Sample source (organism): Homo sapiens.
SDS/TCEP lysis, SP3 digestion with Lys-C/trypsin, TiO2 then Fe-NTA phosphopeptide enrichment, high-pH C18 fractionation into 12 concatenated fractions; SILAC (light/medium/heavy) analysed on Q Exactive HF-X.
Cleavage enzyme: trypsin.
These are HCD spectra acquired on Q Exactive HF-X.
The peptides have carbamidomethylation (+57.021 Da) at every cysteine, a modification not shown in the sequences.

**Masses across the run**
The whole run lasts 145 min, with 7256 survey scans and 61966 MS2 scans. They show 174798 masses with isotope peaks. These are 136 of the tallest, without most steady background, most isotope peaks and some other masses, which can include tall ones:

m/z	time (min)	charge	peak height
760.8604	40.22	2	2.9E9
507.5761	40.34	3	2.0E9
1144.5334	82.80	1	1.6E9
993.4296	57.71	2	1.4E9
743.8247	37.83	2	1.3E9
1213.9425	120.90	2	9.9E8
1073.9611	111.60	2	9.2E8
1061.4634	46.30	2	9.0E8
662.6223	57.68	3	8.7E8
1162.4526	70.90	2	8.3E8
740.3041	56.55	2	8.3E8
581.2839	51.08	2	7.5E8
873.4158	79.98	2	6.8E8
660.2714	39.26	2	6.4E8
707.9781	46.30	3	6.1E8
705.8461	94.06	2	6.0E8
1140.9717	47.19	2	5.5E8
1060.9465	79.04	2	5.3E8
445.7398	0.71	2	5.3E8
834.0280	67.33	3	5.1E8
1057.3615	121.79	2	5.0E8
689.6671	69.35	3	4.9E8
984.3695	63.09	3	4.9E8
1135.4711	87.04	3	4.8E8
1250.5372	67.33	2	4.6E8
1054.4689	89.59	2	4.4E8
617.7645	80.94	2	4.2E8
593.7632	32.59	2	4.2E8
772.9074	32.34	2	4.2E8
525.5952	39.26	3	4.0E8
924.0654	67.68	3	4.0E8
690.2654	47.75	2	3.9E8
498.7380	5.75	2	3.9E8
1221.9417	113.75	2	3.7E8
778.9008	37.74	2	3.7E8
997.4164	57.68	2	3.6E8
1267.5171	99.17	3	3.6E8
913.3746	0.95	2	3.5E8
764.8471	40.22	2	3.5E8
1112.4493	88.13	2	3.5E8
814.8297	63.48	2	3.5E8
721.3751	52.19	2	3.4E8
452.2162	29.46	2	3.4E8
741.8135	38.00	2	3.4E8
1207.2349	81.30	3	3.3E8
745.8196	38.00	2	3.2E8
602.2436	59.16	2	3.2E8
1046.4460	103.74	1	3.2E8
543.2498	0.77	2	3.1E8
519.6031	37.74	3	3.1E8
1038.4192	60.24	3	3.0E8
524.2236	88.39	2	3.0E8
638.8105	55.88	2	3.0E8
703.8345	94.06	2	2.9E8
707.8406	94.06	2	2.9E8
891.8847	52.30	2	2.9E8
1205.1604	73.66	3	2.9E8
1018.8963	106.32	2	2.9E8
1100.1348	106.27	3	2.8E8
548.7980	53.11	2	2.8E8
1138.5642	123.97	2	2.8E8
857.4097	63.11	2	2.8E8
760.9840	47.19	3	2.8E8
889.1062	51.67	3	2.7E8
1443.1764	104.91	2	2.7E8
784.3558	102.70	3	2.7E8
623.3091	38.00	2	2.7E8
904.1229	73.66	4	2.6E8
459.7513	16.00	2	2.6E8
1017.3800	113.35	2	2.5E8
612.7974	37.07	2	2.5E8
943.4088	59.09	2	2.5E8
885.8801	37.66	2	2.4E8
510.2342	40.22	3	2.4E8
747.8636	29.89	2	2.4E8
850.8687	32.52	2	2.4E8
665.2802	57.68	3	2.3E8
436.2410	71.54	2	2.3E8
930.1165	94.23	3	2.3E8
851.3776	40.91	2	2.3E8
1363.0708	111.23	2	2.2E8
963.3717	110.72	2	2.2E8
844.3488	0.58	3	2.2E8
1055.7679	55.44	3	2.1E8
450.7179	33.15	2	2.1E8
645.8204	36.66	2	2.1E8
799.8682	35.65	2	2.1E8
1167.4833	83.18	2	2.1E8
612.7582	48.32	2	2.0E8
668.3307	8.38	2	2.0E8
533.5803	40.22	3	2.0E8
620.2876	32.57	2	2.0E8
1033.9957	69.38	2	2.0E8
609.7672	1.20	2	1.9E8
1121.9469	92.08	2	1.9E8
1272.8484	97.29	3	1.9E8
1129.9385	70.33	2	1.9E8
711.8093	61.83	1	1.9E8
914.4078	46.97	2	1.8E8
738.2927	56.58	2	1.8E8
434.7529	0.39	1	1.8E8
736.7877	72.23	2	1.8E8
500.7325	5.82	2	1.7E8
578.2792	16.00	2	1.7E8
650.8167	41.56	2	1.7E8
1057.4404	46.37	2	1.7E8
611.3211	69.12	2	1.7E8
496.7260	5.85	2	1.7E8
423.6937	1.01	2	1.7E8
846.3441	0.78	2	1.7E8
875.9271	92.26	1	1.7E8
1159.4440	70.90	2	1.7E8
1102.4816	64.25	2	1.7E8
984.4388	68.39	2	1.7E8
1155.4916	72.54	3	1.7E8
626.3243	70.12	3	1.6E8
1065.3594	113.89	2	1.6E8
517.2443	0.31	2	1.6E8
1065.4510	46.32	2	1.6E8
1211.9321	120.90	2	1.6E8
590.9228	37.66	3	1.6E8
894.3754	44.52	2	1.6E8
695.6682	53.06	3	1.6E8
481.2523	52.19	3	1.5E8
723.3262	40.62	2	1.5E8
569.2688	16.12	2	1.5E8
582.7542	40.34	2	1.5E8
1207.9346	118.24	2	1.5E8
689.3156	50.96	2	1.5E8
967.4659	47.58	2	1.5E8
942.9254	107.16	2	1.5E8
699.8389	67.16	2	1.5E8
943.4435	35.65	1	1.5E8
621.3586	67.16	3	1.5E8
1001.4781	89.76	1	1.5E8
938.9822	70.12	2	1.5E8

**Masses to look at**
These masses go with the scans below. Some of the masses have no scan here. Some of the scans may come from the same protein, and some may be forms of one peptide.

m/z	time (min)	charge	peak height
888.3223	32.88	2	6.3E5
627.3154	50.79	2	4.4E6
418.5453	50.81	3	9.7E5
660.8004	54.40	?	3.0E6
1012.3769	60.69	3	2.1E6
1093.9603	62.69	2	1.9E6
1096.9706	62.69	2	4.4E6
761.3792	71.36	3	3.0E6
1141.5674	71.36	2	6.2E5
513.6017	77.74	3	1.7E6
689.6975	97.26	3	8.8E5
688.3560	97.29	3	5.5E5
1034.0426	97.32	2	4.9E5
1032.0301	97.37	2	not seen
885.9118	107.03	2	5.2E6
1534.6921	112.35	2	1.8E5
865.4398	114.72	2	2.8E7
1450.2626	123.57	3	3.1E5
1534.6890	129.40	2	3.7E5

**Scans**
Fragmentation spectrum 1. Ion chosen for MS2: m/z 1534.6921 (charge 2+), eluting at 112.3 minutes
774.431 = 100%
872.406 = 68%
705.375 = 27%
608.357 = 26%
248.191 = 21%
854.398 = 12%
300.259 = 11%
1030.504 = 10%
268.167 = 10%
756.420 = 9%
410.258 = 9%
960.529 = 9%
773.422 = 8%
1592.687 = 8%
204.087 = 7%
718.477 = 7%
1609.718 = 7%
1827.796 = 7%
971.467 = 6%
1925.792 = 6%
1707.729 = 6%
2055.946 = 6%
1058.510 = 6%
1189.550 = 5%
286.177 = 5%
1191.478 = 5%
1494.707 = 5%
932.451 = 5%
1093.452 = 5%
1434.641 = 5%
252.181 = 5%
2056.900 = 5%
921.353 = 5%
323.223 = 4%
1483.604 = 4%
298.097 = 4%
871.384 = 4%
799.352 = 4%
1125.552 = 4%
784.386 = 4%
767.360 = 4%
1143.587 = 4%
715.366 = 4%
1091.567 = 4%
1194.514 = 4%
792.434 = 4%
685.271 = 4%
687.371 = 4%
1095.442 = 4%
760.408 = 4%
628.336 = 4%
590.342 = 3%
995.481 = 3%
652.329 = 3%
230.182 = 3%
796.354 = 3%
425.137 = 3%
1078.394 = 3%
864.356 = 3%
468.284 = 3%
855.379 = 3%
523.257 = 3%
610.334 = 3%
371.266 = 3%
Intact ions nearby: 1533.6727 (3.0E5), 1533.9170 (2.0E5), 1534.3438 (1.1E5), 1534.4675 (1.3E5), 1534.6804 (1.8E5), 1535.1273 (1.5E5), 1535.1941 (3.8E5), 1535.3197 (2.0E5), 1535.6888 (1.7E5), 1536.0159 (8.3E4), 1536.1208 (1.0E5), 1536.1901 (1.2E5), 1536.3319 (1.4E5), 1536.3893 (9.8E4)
Identified fragments:
| m/z | ion |
|---|---|
| 252.181 | y2 +TK[+4.0251] |
| 323.223 | y3 +A |
| 410.258 | y4 +S |
| 608.357 | y6 +PT |
| 872.406 | y8 +PS[+79.9663] |
| 971.467 | y9 +V |
| 1058.510 | y10 +S |
| 1189.550 | y11 +M |
| 1592.687 | y15 |
| 1707.729 | y16 +D |
| 1925.792 | y18 +SM |
| 286.177 | b3 +LTA |
| 628.336 | b6 +LND |
| 715.366 | b7 +S |
| 1030.504 | b10 +SLD |
| 1143.587 | b11 +L |
| 590.342 | y6-18 |
| 774.431 | y8-98 |
| 854.398 | y8-18 |
| 855.379 | y8-17 |
| 960.529 | y10-98 |
| 1091.567 | y11-98 |
| 1494.707 | y15-98 |
| 1609.718 | y16-98 |
| 1827.796 | y18-98 |
| 2055.946 | y20-98 |
| 268.167 | b3-18 |
| 784.386 | b8-18 |
| 687.371 | a7 |
Best match: LTALNDSSLDLSMDSDNSMSVPS[+79.9663]PTSATK[+4.0251] (secure)
Source protein: Poly(A) polymerase alpha (PAPOLA, P51003)

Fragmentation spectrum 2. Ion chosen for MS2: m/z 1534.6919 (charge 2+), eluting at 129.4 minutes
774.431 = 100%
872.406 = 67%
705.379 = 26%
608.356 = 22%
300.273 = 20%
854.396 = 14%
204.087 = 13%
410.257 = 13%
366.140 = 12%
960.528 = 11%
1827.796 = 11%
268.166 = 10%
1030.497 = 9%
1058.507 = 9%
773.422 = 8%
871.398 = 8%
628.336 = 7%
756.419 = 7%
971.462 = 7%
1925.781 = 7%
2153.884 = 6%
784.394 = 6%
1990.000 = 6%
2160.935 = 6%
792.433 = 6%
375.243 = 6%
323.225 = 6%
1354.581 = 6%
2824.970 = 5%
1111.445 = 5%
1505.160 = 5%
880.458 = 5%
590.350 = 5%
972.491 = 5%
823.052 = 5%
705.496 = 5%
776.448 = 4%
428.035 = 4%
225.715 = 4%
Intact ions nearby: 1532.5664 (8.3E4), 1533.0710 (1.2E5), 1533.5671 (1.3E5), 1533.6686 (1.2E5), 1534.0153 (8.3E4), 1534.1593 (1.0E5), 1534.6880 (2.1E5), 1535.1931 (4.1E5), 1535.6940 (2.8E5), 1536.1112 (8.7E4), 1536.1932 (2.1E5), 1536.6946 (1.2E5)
Same precursor as scan 1, but 17 min later. Shared peaks include that scan's b10, y3, y4, y6, y8, y9, y10 and y18.
Identified fragments:
| m/z | ion |
|---|---|
| 323.225 | y3 +ATK[+4.0251] |
| 410.257 | y4 +S |
| 608.356 | y6 +PT |
| 872.406 | y8 +PS[+79.9663] |
| 971.462 | y9 +V |
| 1058.507 | y10 +S |
| 1925.781 | y18 |
| 2153.884 | y20 +DL |
| 628.336 | b6 |
| 1030.497 | b10 |
| 590.350 | y6-18 |
| 774.431 | y8-98 |
| 854.396 | y8-18 |
| 960.528 | y10-98 |
| 1827.796 | y18-98 |
| 268.166 | b3-18 |
| 784.394 | b8-18 |
Best match: LTALNDSSLDLSMDSDNSMSVPS[+79.9663]PTSATK[+4.0251] (probable)
Source protein: Poly(A) polymerase alpha (PAPOLA, P51003)

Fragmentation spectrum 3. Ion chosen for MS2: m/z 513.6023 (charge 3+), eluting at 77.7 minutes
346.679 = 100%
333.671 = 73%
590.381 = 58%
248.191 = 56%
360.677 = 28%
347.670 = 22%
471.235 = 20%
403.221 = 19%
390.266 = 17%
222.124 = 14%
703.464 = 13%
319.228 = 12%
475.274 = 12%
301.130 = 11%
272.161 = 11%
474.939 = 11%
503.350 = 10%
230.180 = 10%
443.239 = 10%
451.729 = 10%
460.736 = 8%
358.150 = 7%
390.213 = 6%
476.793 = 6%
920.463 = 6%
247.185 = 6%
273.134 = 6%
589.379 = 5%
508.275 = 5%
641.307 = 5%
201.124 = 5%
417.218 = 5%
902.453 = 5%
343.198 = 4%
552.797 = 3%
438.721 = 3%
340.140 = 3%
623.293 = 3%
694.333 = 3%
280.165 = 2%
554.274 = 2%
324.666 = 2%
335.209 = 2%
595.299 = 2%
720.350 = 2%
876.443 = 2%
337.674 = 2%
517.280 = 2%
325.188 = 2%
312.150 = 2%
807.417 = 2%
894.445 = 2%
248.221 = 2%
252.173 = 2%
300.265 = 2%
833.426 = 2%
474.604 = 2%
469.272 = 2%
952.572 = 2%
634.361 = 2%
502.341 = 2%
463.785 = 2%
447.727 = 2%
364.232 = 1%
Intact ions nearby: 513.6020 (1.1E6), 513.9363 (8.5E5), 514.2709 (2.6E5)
Identified fragments:
| m/z | ion |
|---|---|
| 248.191 | y2 +PK[+4.0251] |
| 319.228 | y3 +A |
| 390.266 | y4 +A |
| 503.350 | y5 +L |
| 590.381 | y6 +S |
| 703.464 | y7 +I |
| 301.130 | b2 +HY |
| 358.150 | b3 +G |
| 471.235 | b4 +I |
| 230.180 | y2-18 |
| 340.140 | b3-18 |
| 554.274 | b5-18 |
| 641.307 | b6-98 |
| 273.134 | a2 |
| 443.239 | a4 |
| 272.161 | internal-GIT |
| 343.198 | internal-SLAA |
Best match: HYGITS[+79.9663]PISLAAPK[+4.0251] (favoured) or HYGIT[+79.9663]SPISLAAPK[+4.0251] (outside chance)
The site of the modification is ambiguous.
Source protein: Poly(A) polymerase alpha (PAPOLA, P51003)

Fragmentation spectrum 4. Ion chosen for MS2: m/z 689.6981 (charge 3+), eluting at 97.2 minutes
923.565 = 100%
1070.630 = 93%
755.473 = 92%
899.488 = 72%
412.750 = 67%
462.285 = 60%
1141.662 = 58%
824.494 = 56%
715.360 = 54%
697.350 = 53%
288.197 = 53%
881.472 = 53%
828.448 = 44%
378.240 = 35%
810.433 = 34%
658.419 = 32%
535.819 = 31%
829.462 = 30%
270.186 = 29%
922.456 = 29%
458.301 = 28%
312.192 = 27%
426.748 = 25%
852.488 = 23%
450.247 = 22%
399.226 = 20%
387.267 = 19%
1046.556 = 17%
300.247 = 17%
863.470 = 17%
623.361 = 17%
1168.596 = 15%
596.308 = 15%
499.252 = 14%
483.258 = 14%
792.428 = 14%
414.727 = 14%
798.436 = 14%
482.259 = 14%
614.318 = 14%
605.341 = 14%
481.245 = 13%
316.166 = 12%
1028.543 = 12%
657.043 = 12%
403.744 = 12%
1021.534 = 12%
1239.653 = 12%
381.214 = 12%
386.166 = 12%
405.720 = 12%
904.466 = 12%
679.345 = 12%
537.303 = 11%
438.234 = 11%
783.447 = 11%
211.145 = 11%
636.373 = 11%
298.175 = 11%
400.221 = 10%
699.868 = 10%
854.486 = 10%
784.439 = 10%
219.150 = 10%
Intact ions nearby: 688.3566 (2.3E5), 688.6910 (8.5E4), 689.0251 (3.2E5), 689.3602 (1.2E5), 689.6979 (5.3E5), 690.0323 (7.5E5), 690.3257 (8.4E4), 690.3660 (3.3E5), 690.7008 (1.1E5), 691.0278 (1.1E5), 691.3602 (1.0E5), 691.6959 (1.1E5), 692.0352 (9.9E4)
Identified fragments:
| m/z | ion |
|---|---|
| 288.197 | y2 +HK[+4.0251] |
| 387.267 | y3 +V |
| 458.301 | y4 +A |
| 658.419 | y6 +SL |
| 755.473 | y7 +P |
| 378.240 | y7^2 |
| 922.456 | y8 +S[+79.9663] |
| 1021.534 | y9 +V |
| 1168.596 | y10 +F |
| 1239.653 | y11 +A |
| 312.192 | b3 +TPL |
| 399.226 | b4 +S |
| 614.318 | b7 +TGG |
| 715.360 | b8 +T |
| 828.448 | b9 +L |
| 899.488 | b10 +A |
| 1046.556 | b11 +F |
| 270.186 | y2-18 |
| 824.494 | y8-98 |
| 904.466 | y8-18 |
| 412.750 | y8-98^2 |
| 923.565 | y9-98 |
| 462.285 | y9-98^2 |
| 1070.630 | y10-98 |
| 535.819 | y10-98^2 |
| 1141.662 | y11-98 |
| 829.462 | y17-98^2 |
| 381.214 | b4-18 |
| 482.259 | b5-18 |
| 596.308 | b7-18 |
| 697.350 | b8-18 |
| 810.433 | b9-18 |
| 881.472 | b10-18 |
| 1028.543 | b11-18 |
| 657.043 | p-98^3 |
| 211.145 | internal-PL |
| 298.175 | internal-PLS |
| 605.341 | internal-PSLAVH |
Best match: TPLSTGGTLAFVS[+79.9663]PSLAVHK[+4.0251] (probable) or PTLSTGGTLAFVS[+79.9663]PSLAVHK[+4.0251] (outside chance)
Two adjacent residues could be the other way round.
Source protein: Transcriptional repressor p66-alpha (GATAD2A, Q86YP4)

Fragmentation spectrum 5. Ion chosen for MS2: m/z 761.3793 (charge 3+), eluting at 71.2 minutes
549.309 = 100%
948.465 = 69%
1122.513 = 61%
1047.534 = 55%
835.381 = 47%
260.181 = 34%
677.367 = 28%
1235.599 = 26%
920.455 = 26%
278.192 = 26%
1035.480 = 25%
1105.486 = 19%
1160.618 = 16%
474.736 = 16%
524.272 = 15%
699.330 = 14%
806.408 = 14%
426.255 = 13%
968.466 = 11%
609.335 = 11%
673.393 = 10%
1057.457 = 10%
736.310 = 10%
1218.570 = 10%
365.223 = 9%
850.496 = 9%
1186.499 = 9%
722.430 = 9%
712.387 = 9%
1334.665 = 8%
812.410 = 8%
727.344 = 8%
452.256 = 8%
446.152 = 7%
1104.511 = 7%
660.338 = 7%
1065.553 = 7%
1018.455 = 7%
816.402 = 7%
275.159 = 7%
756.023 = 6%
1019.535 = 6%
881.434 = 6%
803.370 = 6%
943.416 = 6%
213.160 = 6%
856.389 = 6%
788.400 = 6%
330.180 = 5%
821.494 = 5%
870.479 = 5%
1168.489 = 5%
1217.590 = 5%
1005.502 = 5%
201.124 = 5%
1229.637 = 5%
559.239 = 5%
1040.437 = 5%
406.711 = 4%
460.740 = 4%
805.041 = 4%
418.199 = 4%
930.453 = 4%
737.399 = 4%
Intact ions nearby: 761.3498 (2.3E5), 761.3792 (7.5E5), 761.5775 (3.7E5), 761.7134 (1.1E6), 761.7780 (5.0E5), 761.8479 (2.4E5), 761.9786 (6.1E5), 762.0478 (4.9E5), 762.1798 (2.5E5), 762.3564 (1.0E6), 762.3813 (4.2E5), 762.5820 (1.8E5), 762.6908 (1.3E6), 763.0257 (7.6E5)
Identified fragments:
| m/z | ion |
|---|---|
| 278.192 | y2 +PR[+6.0201] |
| 365.223 | y3 +S |
| 452.256 | y4 +S |
| 549.309 | y5 +P |
| 275.159 | y5^2 |
| 677.367 | y6 +Q |
| 806.408 | y7 +E |
| 920.455 | y8 +N |
| 1035.480 | y9 +D |
| 1122.513 | y10 +S |
| 1235.599 | y11 +L |
| 1334.665 | y12 +V |
| 260.181 | b2 +R[+6.0201]P |
| 736.310 | b6 |
| 835.381 | b7 +V |
| 948.465 | b8 +I |
| 474.736 | b8^2 |
| 1047.534 | b9 +V |
| 524.272 | b9^2 |
| 1160.618 | b10 +L |
| 660.338 | y6-17 |
| 330.180 | y6-18^2 |
| 788.400 | y7-18 |
| 1018.455 | y9-17 |
| 1104.511 | y10-18 |
| 1105.486 | y10-17 |
| 1217.590 | y11-18 |
| 1218.570 | y11-17 |
| 426.255 | b4-98 |
| 737.399 | b7-98 |
| 850.496 | b8-98 |
| 930.453 | b8-18 |
| 1229.637 | b11-18 |
| 1019.535 | a9 |
| 201.124 | internal-LS |
| 213.160 | internal-VI |
| 446.152 | internal-SDNE |
Best match: R[+6.0201]PPS[+79.9663]PDVIVLSDNEQPSSPR[+6.0201] (secure)
Source protein: Transcriptional repressor p66-alpha (GATAD2A, Q86YP4)

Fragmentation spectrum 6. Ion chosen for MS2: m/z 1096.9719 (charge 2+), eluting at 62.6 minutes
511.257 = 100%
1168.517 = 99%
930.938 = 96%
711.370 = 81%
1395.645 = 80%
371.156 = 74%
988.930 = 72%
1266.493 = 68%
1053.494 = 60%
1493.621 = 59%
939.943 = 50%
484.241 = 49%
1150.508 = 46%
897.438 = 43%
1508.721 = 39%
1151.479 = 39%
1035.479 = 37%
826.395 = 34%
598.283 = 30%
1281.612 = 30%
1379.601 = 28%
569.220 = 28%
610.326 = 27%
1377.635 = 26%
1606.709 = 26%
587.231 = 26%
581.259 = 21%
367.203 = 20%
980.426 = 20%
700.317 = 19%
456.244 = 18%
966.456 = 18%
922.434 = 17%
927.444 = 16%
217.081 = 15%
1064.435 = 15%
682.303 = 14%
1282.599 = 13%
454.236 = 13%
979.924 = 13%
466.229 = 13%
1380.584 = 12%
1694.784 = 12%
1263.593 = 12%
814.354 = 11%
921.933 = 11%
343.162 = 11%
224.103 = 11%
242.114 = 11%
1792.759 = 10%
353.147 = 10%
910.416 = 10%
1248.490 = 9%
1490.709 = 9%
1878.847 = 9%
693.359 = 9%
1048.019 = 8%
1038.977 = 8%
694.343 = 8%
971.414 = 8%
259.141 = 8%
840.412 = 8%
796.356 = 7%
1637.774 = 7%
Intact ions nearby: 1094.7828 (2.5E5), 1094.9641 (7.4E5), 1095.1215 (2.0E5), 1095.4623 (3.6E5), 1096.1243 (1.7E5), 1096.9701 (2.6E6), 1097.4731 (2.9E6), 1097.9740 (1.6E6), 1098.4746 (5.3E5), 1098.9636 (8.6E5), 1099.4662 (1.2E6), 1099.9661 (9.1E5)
Identified fragments:
| m/z | ion |
|---|---|
| 367.203 | y3 +GER[+6.0201] |
| 454.236 | y4 +S |
| 511.257 | y5 +G |
| 610.326 | y6 +V |
| 711.370 | y7 +T |
| 840.412 | y8 +E |
| 897.438 | y9 +G |
| 1064.435 | y10 +S[+79.9663] |
| 1151.479 | y11 +S |
| 1266.493 | y12 +D |
| 1493.621 | y14 +NI |
| 1606.709 | y15 +I |
| 1792.759 | y17 +GE |
| 988.930 | y19^2 +PS |
| 217.081 | b2 +SE |
| 587.231 | b6 |
| 700.317 | b7 +I |
| 814.354 | b8 +N |
| 927.444 | b9 +I |
| 693.359 | y7-18 |
| 694.343 | y7-17 |
| 966.456 | y10-98 |
| 1053.494 | y11-98 |
| 1168.517 | y12-98 |
| 1248.490 | y12-18 |
| 1281.612 | y13-98 |
| 1395.645 | y14-98 |
| 1508.721 | y15-98 |
| 1637.774 | y16-98 |
| 1694.784 | y17-98 |
| 939.943 | y19-98^2 |
| 979.924 | y19-18^2 |
| 980.426 | y19-17^2 |
| 569.220 | b6-18 |
| 682.303 | b7-18 |
| 796.356 | b8-18 |
| 910.416 | b9-17 |
| 224.103 | internal-PSG-18 |
| 242.114 | internal-PSG |
| 343.162 | internal-NID |
| 371.156 | internal-EPSG |
| 456.244 | internal-INID |
| 484.241 | internal-PSGEI |
| 598.283 | internal-PSGEIN |
Best match: SEPSGEINIDSS[+79.9663]GETVGSGER[+6.0201] (secure)
Source protein: Condensin-2 complex subunit D3 (NCAPD3, P42695)

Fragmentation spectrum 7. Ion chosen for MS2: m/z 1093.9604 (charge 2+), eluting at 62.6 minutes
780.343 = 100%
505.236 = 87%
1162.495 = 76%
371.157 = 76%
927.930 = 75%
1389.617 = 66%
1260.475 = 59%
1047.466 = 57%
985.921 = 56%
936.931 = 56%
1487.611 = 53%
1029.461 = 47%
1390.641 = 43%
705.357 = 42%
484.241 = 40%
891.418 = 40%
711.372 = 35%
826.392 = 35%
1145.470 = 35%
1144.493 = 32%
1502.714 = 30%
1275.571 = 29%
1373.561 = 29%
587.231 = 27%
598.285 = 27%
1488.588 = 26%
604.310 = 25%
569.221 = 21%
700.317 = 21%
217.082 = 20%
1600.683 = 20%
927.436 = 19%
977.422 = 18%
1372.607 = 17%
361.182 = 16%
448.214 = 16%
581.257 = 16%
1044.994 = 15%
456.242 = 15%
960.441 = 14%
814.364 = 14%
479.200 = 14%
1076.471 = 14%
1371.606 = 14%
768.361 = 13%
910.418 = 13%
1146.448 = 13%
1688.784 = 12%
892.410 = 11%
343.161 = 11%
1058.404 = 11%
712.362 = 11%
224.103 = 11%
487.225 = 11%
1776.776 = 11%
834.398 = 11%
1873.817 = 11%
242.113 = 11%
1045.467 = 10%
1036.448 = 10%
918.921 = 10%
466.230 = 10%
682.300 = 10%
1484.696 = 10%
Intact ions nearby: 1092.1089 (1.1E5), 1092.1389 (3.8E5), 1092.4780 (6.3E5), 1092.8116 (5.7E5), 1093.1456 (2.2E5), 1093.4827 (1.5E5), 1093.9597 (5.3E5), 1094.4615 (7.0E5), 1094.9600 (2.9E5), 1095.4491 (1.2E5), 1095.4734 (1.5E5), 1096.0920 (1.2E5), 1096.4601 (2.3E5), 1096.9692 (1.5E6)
Against scan 6, the neutral mass is about 6.02 Da lighter. The peaks in common include that scan's b2, b6, b7, b8 and b9. Shifted by that mass: that scan's y3 to 361.182, y4 to 448.214, y5 to 505.236, y6 to 604.310, y7 to 705.357.
Identified fragments:
| m/z | ion |
|---|---|
| 361.182 | y3 +GER |
| 448.214 | y4 +S |
| 505.236 | y5 +G |
| 604.310 | y6 +V |
| 705.357 | y7 +T |
| 834.398 | y8 +E |
| 891.418 | y9 +G |
| 1058.404 | y10 +S[+79.9663] |
| 1260.475 | y12 +DS |
| 1373.561 | y13 +I |
| 1487.611 | y14 +N |
| 1600.683 | y15 +I |
| 985.921 | y19^2 |
| 217.082 | b2 +SE |
| 587.231 | b6 |
| 700.317 | b7 +I |
| 814.364 | b8 +N |
| 927.436 | b9 +I |
| 487.225 | y5-18 |
| 960.441 | y10-98 |
| 1047.466 | y11-98 |
| 1162.495 | y12-98 |
| 1275.571 | y13-98 |
| 1389.617 | y14-98 |
| 1502.714 | y15-98 |
| 1688.784 | y17-98 |
| 936.931 | y19-98^2 |
| 977.422 | y19-17^2 |
| 569.221 | b6-18 |
| 682.300 | b7-18 |
| 910.418 | b9-17 |
| 224.103 | internal-PSG-18 |
| 242.113 | internal-PSG |
| 343.161 | internal-NID |
| 371.157 | internal-EPSG |
| 456.242 | internal-INID |
| 484.241 | internal-PSGEI |
| 598.285 | internal-PSGEIN |
Best match: SEPSGEINIDSS[+79.9663]GETVGSGER (probable)
Source protein: Condensin-2 complex subunit D3 (NCAPD3, P42695)

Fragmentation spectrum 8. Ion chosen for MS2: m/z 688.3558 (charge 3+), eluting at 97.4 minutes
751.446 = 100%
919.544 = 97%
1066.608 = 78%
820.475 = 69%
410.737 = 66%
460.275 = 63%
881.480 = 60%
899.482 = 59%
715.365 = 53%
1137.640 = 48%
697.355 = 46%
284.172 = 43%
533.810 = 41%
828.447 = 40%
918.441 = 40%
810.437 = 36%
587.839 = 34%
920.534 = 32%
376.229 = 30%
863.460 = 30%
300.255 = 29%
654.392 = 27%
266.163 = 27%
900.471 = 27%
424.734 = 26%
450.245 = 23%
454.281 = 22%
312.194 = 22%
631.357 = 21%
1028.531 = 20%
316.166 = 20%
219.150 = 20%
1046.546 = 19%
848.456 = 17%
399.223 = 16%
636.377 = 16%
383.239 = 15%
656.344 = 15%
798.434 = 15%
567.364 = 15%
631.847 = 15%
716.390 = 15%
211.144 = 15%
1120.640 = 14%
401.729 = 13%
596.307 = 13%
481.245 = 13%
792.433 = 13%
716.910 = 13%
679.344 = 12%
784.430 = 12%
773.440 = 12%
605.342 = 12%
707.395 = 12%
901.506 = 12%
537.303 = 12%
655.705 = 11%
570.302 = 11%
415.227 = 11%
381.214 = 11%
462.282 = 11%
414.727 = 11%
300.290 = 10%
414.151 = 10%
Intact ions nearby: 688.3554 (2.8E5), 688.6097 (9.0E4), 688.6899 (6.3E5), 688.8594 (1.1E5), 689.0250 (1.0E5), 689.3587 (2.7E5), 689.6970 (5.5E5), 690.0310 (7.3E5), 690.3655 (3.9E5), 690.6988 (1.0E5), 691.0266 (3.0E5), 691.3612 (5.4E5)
Relative to scan 4, this peptide measures about 4.03 Da lighter. Recurring here: scan 4's b3, b4, b8, b9, b10 and b11. Shifted by that mass: that scan's y2 to 284.172, y3 to 383.239, y4 to 454.281, y6 to 654.392, y7 to 751.446.
Identified fragments:
| m/z | ion |
|---|---|
| 284.172 | y2 +HK |
| 383.239 | y3 +V |
| 454.281 | y4 +A |
| 567.364 | y5 +L |
| 654.392 | y6 +S |
| 751.446 | y7 +P |
| 376.229 | y7^2 |
| 918.441 | y8 +S[+79.9663] |
| 312.194 | b3 +TPL |
| 399.223 | b4 +S |
| 715.365 | b8 |
| 828.447 | b9 +L |
| 899.482 | b10 +A |
| 1046.546 | b11 +F |
| 266.163 | y2-18 |
| 636.377 | y6-18 |
| 820.475 | y8-98 |
| 410.737 | y8-98^2 |
| 919.544 | y9-98 |
| 460.275 | y9-98^2 |
| 1066.608 | y10-98 |
| 533.810 | y10-98^2 |
| 1137.640 | y11-98 |
| 381.214 | b4-18 |
| 596.307 | b7-18 |
| 697.355 | b8-18 |
| 810.437 | b9-18 |
| 881.480 | b10-18 |
| 1028.531 | b11-18 |
| 655.705 | p-98^3 |
| 211.144 | internal-PL |
| 605.342 | internal-PSLAVH |
Best match: TPLSTGGTLAFVS[+79.9663]PSLAVHK (secure)
Source protein: Transcriptional repressor p66-alpha (GATAD2A, Q86YP4)

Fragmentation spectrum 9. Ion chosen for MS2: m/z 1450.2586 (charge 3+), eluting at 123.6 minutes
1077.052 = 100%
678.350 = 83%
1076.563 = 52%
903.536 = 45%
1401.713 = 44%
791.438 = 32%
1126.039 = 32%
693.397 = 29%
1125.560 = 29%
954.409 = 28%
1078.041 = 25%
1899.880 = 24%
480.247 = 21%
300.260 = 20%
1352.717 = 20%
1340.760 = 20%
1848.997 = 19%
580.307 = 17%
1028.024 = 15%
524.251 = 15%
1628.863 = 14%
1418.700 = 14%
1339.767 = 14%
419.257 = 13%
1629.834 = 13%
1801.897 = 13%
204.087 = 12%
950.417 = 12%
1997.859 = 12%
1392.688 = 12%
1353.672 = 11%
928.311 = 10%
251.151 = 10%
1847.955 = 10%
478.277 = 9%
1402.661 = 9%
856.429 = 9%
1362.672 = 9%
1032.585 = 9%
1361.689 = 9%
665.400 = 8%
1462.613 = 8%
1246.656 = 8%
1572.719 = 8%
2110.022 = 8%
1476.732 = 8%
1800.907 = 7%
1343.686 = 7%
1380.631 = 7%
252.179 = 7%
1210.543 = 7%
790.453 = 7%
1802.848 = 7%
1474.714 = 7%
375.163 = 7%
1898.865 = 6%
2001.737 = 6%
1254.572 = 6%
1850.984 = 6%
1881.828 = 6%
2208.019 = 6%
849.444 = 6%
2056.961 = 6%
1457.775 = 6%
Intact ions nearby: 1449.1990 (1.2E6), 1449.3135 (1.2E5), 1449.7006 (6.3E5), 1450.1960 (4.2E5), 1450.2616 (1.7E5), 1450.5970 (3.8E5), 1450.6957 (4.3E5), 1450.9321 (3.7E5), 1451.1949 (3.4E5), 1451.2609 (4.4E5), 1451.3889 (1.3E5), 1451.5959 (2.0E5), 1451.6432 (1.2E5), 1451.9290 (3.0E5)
Identified fragments:
| m/z | ion |
|---|---|
| 480.247 | y4 |
| 678.350 | y6 +PT |
| 791.438 | y7 +L |
| 1032.585 | y9 +QL |
| 1246.656 | y11 +DV |
| 1361.689 | y12 +D |
| 1418.700 | y13 +G |
| 1628.863 | y15 +PI |
| 1125.560 | y20^2 |
| 1343.686 | y12-18 |
| 1401.713 | y13-17 |
| 849.444 | y16-98^2 |
| 1028.024 | y19-98^2 |
| 1076.563 | y20-98^2 |
| 2001.737 | b17-98 |
| 375.163 | internal-PYN |
Best match: DCFPYNNYPDS[+79.9663]DDDTEAPPPYS[+79.9663]PIGDDVQLLPTPSDR[+6.0201] (uncertain) or DCFPYNNYPDSDDDT[+79.9663]EAPPPYS[+79.9663]PIGDDVQLLPTPSDR[+6.0201] (outside chance) or DCFPY[+79.9663]NNYPDSDDDTEAPPPYS[+79.9663]PIGDDVQLLPTPSDR[+6.0201] (outside chance)
The site of the modification is ambiguous.
Source protein: Rho GTPase-activating protein 5 (ARHGAP5, Q13017)

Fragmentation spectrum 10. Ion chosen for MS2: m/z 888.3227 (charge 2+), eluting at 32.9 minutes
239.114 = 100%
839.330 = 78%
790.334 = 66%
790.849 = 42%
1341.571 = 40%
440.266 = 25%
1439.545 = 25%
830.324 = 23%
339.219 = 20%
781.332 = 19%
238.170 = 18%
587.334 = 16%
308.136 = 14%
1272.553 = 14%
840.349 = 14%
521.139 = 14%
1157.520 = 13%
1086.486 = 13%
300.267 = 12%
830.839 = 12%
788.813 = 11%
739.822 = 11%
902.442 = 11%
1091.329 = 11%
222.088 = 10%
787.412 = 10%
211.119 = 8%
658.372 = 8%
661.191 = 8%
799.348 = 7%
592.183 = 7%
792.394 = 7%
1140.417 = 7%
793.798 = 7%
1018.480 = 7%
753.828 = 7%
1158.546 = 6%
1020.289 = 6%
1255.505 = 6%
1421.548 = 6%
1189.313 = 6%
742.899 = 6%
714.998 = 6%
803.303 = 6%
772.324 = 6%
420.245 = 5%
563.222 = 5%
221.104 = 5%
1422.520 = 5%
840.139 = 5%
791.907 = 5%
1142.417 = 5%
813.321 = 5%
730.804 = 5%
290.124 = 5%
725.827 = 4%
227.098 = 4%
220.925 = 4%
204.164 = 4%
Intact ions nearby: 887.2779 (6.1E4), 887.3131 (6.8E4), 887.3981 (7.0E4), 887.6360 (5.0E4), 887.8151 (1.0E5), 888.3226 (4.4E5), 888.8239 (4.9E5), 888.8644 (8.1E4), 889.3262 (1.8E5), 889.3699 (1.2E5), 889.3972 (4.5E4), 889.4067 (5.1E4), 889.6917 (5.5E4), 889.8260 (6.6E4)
Identified fragments:
| m/z | ion |
|---|---|
| 238.170 | y2 +SK[+4.0251] |
| 339.219 | y3 +T |
| 440.266 | y4 +T |
| 587.334 | y5 +F |
| 658.372 | y6 +A |
| 787.412 | y7 +E |
| 902.442 | y8 +D |
| 1255.505 | y11 +AS[+79.9663]D |
| 239.114 | b2 +TH |
| 521.139 | b4 +S[+79.9663]D |
| 592.183 | b5 +A |
| 1189.313 | b10 |
| 1086.486 | y10-98 |
| 1157.520 | y11-98 |
| 1272.553 | y12-98 |
| 1439.545 | y13-98 |
| 788.813 | y14-98^2 |
| 221.104 | b2-18 |
| 308.136 | b3-98 |
| 1020.289 | b9-98 |
| 1091.329 | b10-98 |
| 211.119 | a2 |
| 839.330 | p-98^2 |
Best match: THS[+79.9663]DAS[+79.9663]DDEAFTTSK[+4.0251] (secure)
Source protein: Rho GTPase-activating protein 5 (ARHGAP5, Q13017)

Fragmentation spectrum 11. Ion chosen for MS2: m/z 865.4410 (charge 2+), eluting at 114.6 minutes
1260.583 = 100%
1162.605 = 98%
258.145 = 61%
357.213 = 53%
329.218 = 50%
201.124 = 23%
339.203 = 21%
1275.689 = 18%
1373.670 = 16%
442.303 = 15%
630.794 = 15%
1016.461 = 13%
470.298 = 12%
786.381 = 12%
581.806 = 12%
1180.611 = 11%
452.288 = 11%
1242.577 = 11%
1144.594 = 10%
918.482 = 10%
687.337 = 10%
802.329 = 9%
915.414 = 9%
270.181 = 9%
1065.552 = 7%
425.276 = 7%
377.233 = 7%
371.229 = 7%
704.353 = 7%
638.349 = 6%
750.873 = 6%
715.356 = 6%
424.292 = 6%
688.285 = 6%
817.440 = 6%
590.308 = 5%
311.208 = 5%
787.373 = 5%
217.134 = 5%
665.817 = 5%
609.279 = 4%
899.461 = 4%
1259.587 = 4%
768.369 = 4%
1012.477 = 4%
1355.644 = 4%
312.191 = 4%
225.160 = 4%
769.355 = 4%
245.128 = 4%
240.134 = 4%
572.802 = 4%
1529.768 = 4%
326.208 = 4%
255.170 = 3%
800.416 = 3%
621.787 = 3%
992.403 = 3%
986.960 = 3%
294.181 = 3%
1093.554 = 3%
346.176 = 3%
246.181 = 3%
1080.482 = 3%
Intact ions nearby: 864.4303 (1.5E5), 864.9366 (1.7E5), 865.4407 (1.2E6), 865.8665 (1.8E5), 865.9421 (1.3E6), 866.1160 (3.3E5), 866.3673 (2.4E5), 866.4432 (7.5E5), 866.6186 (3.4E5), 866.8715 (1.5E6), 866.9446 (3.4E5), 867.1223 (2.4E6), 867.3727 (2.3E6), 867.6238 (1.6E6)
Identified fragments:
| m/z | ion |
|---|---|
| 377.233 | y3 +PEK[+4.0251] |
| 688.285 | y6 +SGS[+79.9663] |
| 802.329 | y7 +N |
| 915.414 | y8 +L |
| 1016.461 | y9 +T |
| 1260.583 | y11 +PF |
| 630.794 | y11^2 |
| 1373.670 | y12 +L |
| 687.337 | y12^2 |
| 1529.768 | y14 +GV |
| 201.124 | b2 +SL |
| 258.145 | b3 +G |
| 357.213 | b4 +V |
| 470.298 | b5 +L |
| 590.308 | y6-98 |
| 704.353 | y7-98 |
| 817.440 | y8-98 |
| 918.482 | y9-98 |
| 1065.552 | y10-98 |
| 1162.605 | y11-98 |
| 1242.577 | y11-18 |
| 581.806 | y11-98^2 |
| 621.787 | y11-18^2 |
| 1275.689 | y12-98 |
| 1355.644 | y12-18 |
| 638.349 | y12-98^2 |
| 240.134 | b3-18 |
| 339.203 | b4-18 |
| 452.288 | b5-18 |
| 329.218 | a4 |
| 442.303 | a5 |
| 217.134 | internal-PF-28 |
| 245.128 | internal-PF |
| 270.181 | internal-LGV |
| 346.176 | internal-PFT |
Best match: SLGVLPFTLNSGS[+79.9663]PEK[+4.0251] (probable) or SLGVLPFTLNS[+79.9663]GSPEK[+4.0251] (outside chance)
The site of the modification is ambiguous.
Source protein: Condensin-2 complex subunit D3 (NCAPD3, P42695)

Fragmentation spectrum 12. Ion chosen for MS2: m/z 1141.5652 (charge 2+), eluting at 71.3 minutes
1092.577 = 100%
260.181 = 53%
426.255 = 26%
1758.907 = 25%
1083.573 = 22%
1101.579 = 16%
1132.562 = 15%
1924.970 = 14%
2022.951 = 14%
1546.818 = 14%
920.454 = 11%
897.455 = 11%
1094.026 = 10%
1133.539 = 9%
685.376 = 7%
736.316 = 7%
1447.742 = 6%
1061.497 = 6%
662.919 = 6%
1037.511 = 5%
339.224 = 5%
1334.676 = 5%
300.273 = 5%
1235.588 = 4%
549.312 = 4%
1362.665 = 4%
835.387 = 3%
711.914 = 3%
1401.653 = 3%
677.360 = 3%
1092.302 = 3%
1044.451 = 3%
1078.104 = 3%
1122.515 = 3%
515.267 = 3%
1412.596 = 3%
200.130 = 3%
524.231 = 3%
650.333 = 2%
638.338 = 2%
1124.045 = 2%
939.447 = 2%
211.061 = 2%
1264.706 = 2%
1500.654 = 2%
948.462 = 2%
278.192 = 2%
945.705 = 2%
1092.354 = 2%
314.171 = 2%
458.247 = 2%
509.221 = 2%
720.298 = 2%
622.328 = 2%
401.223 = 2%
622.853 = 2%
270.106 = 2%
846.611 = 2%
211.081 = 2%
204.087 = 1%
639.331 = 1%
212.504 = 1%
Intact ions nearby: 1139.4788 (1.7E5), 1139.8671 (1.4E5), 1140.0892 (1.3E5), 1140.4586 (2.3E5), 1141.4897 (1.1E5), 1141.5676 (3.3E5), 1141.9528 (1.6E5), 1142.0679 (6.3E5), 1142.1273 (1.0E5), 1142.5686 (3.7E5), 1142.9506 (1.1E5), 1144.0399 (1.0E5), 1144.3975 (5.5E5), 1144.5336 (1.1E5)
Same neutral mass as scan 5, in a different charge state and at about the same time. Shared peaks include scan 5's b8, y2, y5, y6, y8, y10, y11 and y12.
Identified fragments:
| m/z | ion |
|---|---|
| 278.192 | y2 +PR[+6.0201] |
| 549.312 | y5 +PSS |
| 677.360 | y6 +Q |
| 920.454 | y8 +NE |
| 1122.515 | y10 +SD |
| 1235.588 | y11 +L |
| 1334.676 | y12 +V |
| 1447.742 | y13 +I |
| 1546.818 | y14 +V |
| 1758.907 | y16 +PD |
| 2022.951 | y18 +PS[+79.9663] |
| 260.181 | b2 +R[+6.0201]P |
| 524.231 | b4 +PS[+79.9663] |
| 736.316 | b6 +PD |
| 835.387 | b7 +V |
| 948.462 | b8 +I |
| 1362.665 | b12 |
| 1924.970 | y18-98 |
| 339.224 | b3-18 |
| 426.255 | b4-98 |
| 638.338 | b6-98 |
| 1264.706 | b12-98 |
| 1092.577 | p-98^2 |
| 1132.562 | p-18^2 |
Best match: R[+6.0201]PPS[+79.9663]PDVIVLSDNEQPSSPR[+6.0201] (probable) or PR[+6.0201]PS[+79.9663]PDVIVLSDNEQPSSPR[+6.0201] (outside chance)
Two adjacent residues could be the other way round.
Source protein: Transcriptional repressor p66-alpha (GATAD2A, Q86YP4)

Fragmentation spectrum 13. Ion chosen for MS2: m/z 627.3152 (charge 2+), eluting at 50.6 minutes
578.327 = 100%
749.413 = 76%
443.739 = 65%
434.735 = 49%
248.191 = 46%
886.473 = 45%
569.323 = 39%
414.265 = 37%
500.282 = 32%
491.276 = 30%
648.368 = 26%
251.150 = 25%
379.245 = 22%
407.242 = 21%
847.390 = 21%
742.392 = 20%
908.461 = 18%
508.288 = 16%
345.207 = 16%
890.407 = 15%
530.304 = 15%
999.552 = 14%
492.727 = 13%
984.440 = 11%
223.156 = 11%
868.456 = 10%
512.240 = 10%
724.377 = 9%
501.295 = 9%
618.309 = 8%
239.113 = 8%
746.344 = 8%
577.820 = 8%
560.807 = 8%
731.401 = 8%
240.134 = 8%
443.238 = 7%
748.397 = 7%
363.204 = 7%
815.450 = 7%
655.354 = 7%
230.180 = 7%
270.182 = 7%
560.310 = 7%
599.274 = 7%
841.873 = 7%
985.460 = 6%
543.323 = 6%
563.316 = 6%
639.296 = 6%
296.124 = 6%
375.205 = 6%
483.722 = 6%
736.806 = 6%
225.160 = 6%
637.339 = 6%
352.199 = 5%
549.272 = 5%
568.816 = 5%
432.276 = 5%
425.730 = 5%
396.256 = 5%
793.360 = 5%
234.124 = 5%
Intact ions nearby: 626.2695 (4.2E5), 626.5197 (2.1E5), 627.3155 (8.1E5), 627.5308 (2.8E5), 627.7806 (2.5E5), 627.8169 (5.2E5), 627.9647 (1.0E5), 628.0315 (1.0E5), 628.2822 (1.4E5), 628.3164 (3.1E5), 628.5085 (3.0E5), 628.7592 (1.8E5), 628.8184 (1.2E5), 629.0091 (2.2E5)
Identified fragments:
| m/z | ion |
|---|---|
| 248.191 | y2 +PK[+4.0251] |
| 512.240 | y4 +PS[+79.9663] |
| 599.274 | y5 +S |
| 746.344 | y6 +F |
| 847.390 | y7 +T |
| 984.440 | y8 +H |
| 492.727 | y8^2 |
| 549.272 | y9^2 +L |
| 270.182 | b3 +GVL |
| 407.242 | b4 +H |
| 508.288 | b5 +T |
| 655.354 | b6 +F |
| 742.392 | b7 +S |
| 230.180 | y2-18 |
| 414.265 | y4-98 |
| 501.295 | y5-98 |
| 251.150 | y5-98^2 |
| 648.368 | y6-98 |
| 749.413 | y7-98 |
| 375.205 | y7-98^2 |
| 886.473 | y8-98 |
| 443.739 | y8-98^2 |
| 483.722 | y8-18^2 |
| 999.552 | y9-98 |
| 500.282 | y9-98^2 |
| 637.339 | b6-18 |
| 724.377 | b7-18 |
| 908.461 | b9-98 |
| 379.245 | a4 |
| 578.327 | p-98^2 |
| 618.309 | p-18^2 |
| 239.113 | internal-HT |
| 352.199 | internal-LHT |
Best match: GVLHTFSPS[+79.9663]PK[+4.0251] (secure)
Source protein: Transcriptional repressor p66-alpha (GATAD2A, Q86YP4)

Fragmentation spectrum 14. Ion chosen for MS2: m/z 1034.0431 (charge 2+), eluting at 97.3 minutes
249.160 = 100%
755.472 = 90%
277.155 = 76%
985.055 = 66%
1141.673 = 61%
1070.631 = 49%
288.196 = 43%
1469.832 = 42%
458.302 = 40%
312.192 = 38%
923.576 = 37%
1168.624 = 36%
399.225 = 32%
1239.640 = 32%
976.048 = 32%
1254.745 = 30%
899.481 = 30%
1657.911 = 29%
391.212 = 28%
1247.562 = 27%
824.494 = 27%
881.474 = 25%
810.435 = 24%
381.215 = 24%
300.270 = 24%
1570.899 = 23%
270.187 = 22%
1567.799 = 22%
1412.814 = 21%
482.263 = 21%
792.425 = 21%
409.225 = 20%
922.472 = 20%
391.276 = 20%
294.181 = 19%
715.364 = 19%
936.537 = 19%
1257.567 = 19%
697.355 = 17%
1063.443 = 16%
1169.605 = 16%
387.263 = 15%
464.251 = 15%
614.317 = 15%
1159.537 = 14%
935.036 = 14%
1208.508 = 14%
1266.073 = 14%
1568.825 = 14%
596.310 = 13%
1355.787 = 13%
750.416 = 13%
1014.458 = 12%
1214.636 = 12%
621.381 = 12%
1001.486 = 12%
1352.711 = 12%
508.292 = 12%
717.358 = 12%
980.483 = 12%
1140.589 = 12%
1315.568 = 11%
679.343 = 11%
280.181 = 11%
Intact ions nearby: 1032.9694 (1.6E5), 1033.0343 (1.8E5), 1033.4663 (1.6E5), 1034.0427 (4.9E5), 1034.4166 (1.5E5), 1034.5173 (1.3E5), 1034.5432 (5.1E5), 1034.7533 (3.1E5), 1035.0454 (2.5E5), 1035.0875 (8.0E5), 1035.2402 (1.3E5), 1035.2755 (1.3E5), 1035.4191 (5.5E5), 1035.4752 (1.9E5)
Same neutral mass as scan 4, at another charge and at about the same time. Recurring here: scan 4's b8, b10, y2, y3, y4, y7, y8 and y11.
Identified fragments:
| m/z | ion |
|---|---|
| 288.196 | y2 +HK[+4.0251] |
| 387.263 | y3 +V |
| 458.302 | y4 +A |
| 755.472 | y7 +PSL |
| 922.472 | y8 +S[+79.9663] |
| 1168.624 | y10 +FV |
| 1239.640 | y11 +A |
| 1352.711 | y12 +L |
| 1567.799 | y15 +GGT |
| 312.192 | b3 +TPL |
| 399.225 | b4 +S |
| 614.317 | b7 +TGG |
| 715.364 | b8 +T |
| 899.481 | b10 +LA |
| 270.187 | y2-18 |
| 824.494 | y8-98 |
| 923.576 | y9-98 |
| 1070.631 | y10-98 |
| 1141.673 | y11-98 |
| 1254.745 | y12-98 |
| 1355.787 | y13-98 |
| 1412.814 | y14-98 |
| 1469.832 | y15-98 |
| 1570.899 | y16-98 |
| 1657.911 | y17-98 |
| 294.181 | b3-18 |
| 381.215 | b4-18 |
| 482.263 | b5-18 |
| 596.310 | b7-18 |
| 697.355 | b8-18 |
| 810.435 | b9-18 |
| 881.474 | b10-18 |
| 1214.636 | b13-98 |
| 985.055 | p-98^2 |
Best match: TPLSTGGTLAFVS[+79.9663]PSLAVHK[+4.0251] (secure)
Source protein: Transcriptional repressor p66-alpha (GATAD2A, Q86YP4)

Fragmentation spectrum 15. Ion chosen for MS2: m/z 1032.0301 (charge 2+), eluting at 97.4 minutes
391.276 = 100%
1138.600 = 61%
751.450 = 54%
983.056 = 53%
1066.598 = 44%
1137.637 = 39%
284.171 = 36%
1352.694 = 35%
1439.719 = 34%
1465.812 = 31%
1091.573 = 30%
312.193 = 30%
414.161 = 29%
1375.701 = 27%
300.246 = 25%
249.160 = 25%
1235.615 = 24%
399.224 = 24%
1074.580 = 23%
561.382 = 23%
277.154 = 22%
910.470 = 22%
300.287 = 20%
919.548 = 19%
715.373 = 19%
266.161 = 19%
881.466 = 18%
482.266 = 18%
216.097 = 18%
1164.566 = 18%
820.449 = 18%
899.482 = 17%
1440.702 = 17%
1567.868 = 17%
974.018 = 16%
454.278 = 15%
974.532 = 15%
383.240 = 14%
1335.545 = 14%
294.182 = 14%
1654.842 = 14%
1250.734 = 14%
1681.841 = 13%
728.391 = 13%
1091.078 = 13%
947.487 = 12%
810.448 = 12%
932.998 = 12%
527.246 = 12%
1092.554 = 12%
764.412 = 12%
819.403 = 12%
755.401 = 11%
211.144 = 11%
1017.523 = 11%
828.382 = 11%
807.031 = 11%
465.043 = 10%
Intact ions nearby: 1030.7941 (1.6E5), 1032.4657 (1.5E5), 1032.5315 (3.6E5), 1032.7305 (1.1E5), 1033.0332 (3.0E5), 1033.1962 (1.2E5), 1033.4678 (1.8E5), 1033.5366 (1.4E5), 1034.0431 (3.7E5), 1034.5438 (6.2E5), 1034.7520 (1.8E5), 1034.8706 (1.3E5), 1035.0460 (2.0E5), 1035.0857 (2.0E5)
Same neutral mass as scan 8, in a different charge state and at about the same time. Recurring here: that scan's b3, b4, b8, b10, y2, y3, y4 and y7.
Identified fragments:
| m/z | ion |
|---|---|
| 284.171 | y2 +HK |
| 383.240 | y3 +V |
| 454.278 | y4 +A |
| 751.450 | y7 +PSL |
| 1017.523 | y9 +VS[+79.9663] |
| 1164.566 | y10 +F |
| 1235.615 | y11 +A |
| 932.998 | y18^2 |
| 312.193 | b3 +TPL |
| 399.224 | b4 +S |
| 715.373 | b8 |
| 899.482 | b10 +LA |
| 266.161 | y2-18 |
| 919.548 | y9-98 |
| 1066.598 | y10-98 |
| 1137.637 | y11-98 |
| 1250.734 | y12-98 |
| 1465.812 | y15-98 |
| 294.182 | b3-18 |
| 482.266 | b5-18 |
| 810.448 | b9-18 |
| 881.466 | b10-18 |
| 983.056 | p-98^2 |
| 211.144 | internal-PL |
| 216.097 | internal-TGG |
Best match: TPLSTGGTLAFVS[+79.9663]PSLAVHK (secure)
Source protein: Transcriptional repressor p66-alpha (GATAD2A, Q86YP4)

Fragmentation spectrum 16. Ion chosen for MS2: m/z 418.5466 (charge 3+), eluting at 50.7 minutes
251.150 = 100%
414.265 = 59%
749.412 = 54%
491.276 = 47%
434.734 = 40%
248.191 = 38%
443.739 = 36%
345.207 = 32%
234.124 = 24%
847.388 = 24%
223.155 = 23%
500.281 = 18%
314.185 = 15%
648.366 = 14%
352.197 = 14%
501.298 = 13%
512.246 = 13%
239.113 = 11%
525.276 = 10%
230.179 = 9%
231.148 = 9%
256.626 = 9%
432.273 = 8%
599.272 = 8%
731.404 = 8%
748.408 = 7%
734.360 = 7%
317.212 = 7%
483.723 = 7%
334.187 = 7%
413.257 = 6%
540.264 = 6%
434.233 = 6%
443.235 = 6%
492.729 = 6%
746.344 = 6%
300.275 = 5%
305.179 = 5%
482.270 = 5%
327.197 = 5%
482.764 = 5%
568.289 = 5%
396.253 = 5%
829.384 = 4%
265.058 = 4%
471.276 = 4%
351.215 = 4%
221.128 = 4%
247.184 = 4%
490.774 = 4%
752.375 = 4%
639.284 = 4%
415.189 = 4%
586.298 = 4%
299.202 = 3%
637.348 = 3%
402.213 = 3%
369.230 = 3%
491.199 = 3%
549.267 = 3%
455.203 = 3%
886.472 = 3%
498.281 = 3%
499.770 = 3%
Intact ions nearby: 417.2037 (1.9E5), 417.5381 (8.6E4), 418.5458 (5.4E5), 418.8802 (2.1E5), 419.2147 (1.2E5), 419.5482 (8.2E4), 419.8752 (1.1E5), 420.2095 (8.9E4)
The same neutral mass as scan 13, at another charge and at about the same time. Shared peaks include that scan's y2, y4, y5, y6, y7, y8^2 and y9^2.
Identified fragments:
| m/z | ion |
|---|---|
| 248.191 | y2 +PK[+4.0251] |
| 415.189 | y3 +S[+79.9663] |
| 512.246 | y4 +P |
| 256.626 | y4^2 |
| 599.272 | y5 +S |
| 746.344 | y6 +F |
| 847.388 | y7 +T |
| 492.729 | y8^2 +H |
| 549.267 | y9^2 +L |
| 230.179 | y2-18 |
| 317.212 | y3-98 |
| 414.265 | y4-98 |
| 501.298 | y5-98 |
| 251.150 | y5-98^2 |
| 648.366 | y6-98 |
| 749.412 | y7-98 |
| 829.384 | y7-18 |
| 886.472 | y8-98 |
| 443.739 | y8-98^2 |
| 483.723 | y8-18^2 |
| 500.281 | y9-98^2 |
| 540.264 | y9-18^2 |
| 637.348 | b6-18 |
| 239.113 | internal-HT |
| 265.058 | internal-PS[+79.9663] |
| 334.187 | internal-LHT-18 |
| 352.197 | internal-LHT |
Best match: GVLHTFSPS[+79.9663]PK[+4.0251] (probable)
Source protein: Transcriptional repressor p66-alpha (GATAD2A, Q86YP4)

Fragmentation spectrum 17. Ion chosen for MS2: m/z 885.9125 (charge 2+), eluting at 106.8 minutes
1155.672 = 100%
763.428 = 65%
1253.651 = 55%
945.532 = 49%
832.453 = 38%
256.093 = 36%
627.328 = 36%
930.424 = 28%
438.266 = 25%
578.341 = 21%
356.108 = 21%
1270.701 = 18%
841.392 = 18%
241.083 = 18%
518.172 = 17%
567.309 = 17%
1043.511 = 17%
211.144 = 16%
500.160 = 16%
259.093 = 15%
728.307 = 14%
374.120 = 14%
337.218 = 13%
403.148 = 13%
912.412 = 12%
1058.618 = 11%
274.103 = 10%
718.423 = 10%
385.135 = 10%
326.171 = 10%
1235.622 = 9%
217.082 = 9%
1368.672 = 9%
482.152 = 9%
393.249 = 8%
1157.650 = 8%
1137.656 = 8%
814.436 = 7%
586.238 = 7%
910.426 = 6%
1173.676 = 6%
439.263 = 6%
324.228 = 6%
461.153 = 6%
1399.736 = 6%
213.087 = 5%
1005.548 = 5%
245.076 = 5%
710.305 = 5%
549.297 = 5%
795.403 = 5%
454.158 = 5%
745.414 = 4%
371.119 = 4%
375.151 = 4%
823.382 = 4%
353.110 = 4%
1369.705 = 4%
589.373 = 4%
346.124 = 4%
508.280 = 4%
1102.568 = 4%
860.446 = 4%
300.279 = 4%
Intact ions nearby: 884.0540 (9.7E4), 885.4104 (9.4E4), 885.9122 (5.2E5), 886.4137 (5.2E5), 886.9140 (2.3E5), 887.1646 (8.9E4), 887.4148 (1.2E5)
Identified fragments:
| m/z | ion |
|---|---|
| 337.218 | y2 +WK[+4.0251] |
| 438.266 | y3 +T |
| 567.309 | y4 +E |
| 763.428 | y6 +PV |
| 930.424 | y7 +S[+79.9663] |
| 1043.511 | y8 +L |
| 1253.651 | y10 +PL |
| 627.328 | y10^2 |
| 1368.672 | y11 +D |
| 274.103 | b3 +GSE |
| 403.148 | b4 +E |
| 518.172 | b5 +D |
| 728.307 | b7 +PL |
| 841.392 | b8 +L |
| 549.297 | y4-18 |
| 745.414 | y6-18 |
| 832.453 | y7-98 |
| 912.412 | y7-18 |
| 945.532 | y8-98 |
| 1058.618 | y9-98 |
| 1155.672 | y10-98 |
| 1235.622 | y10-18 |
| 578.341 | y10-98^2 |
| 1270.701 | y11-98 |
| 1399.736 | y12-98 |
| 256.093 | b3-18 |
| 385.135 | b4-18 |
| 500.160 | b5-18 |
| 710.305 | b7-18 |
| 823.382 | b8-18 |
| 910.426 | b9-98 |
| 375.151 | a4 |
| 211.144 | internal-PL |
| 213.087 | internal-DP |
| 217.082 | internal-SE |
| 241.083 | internal-EE-18 |
| 245.076 | internal-ED |
| 259.093 | internal-EE |
| 324.228 | internal-PLL |
| 326.171 | internal-DPL |
| 346.124 | internal-SEE |
| 356.108 | internal-EED-18 |
| 374.120 | internal-EED |
| 461.153 | internal-SEED |
Best match: GSEEDPLLS[+79.9663]PVETWK[+4.0251] (secure)
Source protein: Rho GTPase-activating protein 5 (ARHGAP5, Q13017)

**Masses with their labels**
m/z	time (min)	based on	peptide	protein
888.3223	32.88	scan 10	THS[+79.9663]DAS[+79.9663]DDEAFTTSK[+4.0251]	ARHGAP5
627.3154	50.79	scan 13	GVLHTFSPS[+79.9663]PK[+4.0251]	GATAD2A
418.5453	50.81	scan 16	GVLHTFSPS[+79.9663]PK[+4.0251]	GATAD2A
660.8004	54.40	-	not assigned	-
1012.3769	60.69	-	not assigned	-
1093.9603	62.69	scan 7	SEPSGEINIDSS[+79.9663]GETVGSGER	NCAPD3
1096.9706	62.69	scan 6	SEPSGEINIDSS[+79.9663]GETVGSGER[+6.0201]	NCAPD3
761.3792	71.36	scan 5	R[+6.0201]PPS[+79.9663]PDVIVLSDNEQPSSPR[+6.0201]	GATAD2A
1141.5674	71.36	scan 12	R[+6.0201]PPS[+79.9663]PDVIVLSDNEQPSSPR[+6.0201]	GATAD2A
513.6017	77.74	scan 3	HYGITS[+79.9663]PISLAAPK[+4.0251] (site uncertain)	PAPOLA
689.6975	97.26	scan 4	TPLSTGGTLAFVS[+79.9663]PSLAVHK[+4.0251]	GATAD2A
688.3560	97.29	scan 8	TPLSTGGTLAFVS[+79.9663]PSLAVHK	GATAD2A
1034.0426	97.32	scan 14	TPLSTGGTLAFVS[+79.9663]PSLAVHK[+4.0251]	GATAD2A
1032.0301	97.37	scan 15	TPLSTGGTLAFVS[+79.9663]PSLAVHK	GATAD2A
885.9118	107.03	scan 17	GSEEDPLLS[+79.9663]PVETWK[+4.0251]	ARHGAP5
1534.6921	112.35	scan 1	LTALNDSSLDLSMDSDNSMSVPS[+79.9663]PTSATK[+4.0251]	PAPOLA
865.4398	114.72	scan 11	SLGVLPFTLNSGS[+79.9663]PEK[+4.0251] (site uncertain)	NCAPD3
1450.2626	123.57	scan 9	DCFPYNNYPDS[+79.9663]DDDTEAPPPYS[+79.9663]PIGDDVQLLPTPSDR[+6.0201] (site uncertain)	ARHGAP5
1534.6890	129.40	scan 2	LTALNDSSLDLSMDSDNSMSVPS[+79.9663]PTSATK[+4.0251]	PAPOLA

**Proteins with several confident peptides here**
- Scans 1, 2 and 3: 2 peptides of Poly(A) polymerase alpha (PAPOLA, P51003). These scans cover residues 19-32 and 515-543 of its 745 residues.
- Scans 4, 5, 8, 12, 13, 14, 15 and 16: 3 peptides of Transcriptional repressor p66-alpha (GATAD2A, Q86YP4). These scans cover residues 97-116, 540-550 and 586-605 of its 633 residues.
- Scans 6, 7 and 11: 2 peptides of Condensin-2 complex subunit D3 (NCAPD3, P42695). These scans cover residues 520-540 and 1372-1387 of its 1498 residues.
- Scans 9, 10 and 17: 3 peptides of Rho GTPase-activating protein 5 (ARHGAP5, Q13017). These scans cover residues 971-1007, 1171-1185 and 1194-1208 of its 1502 residues.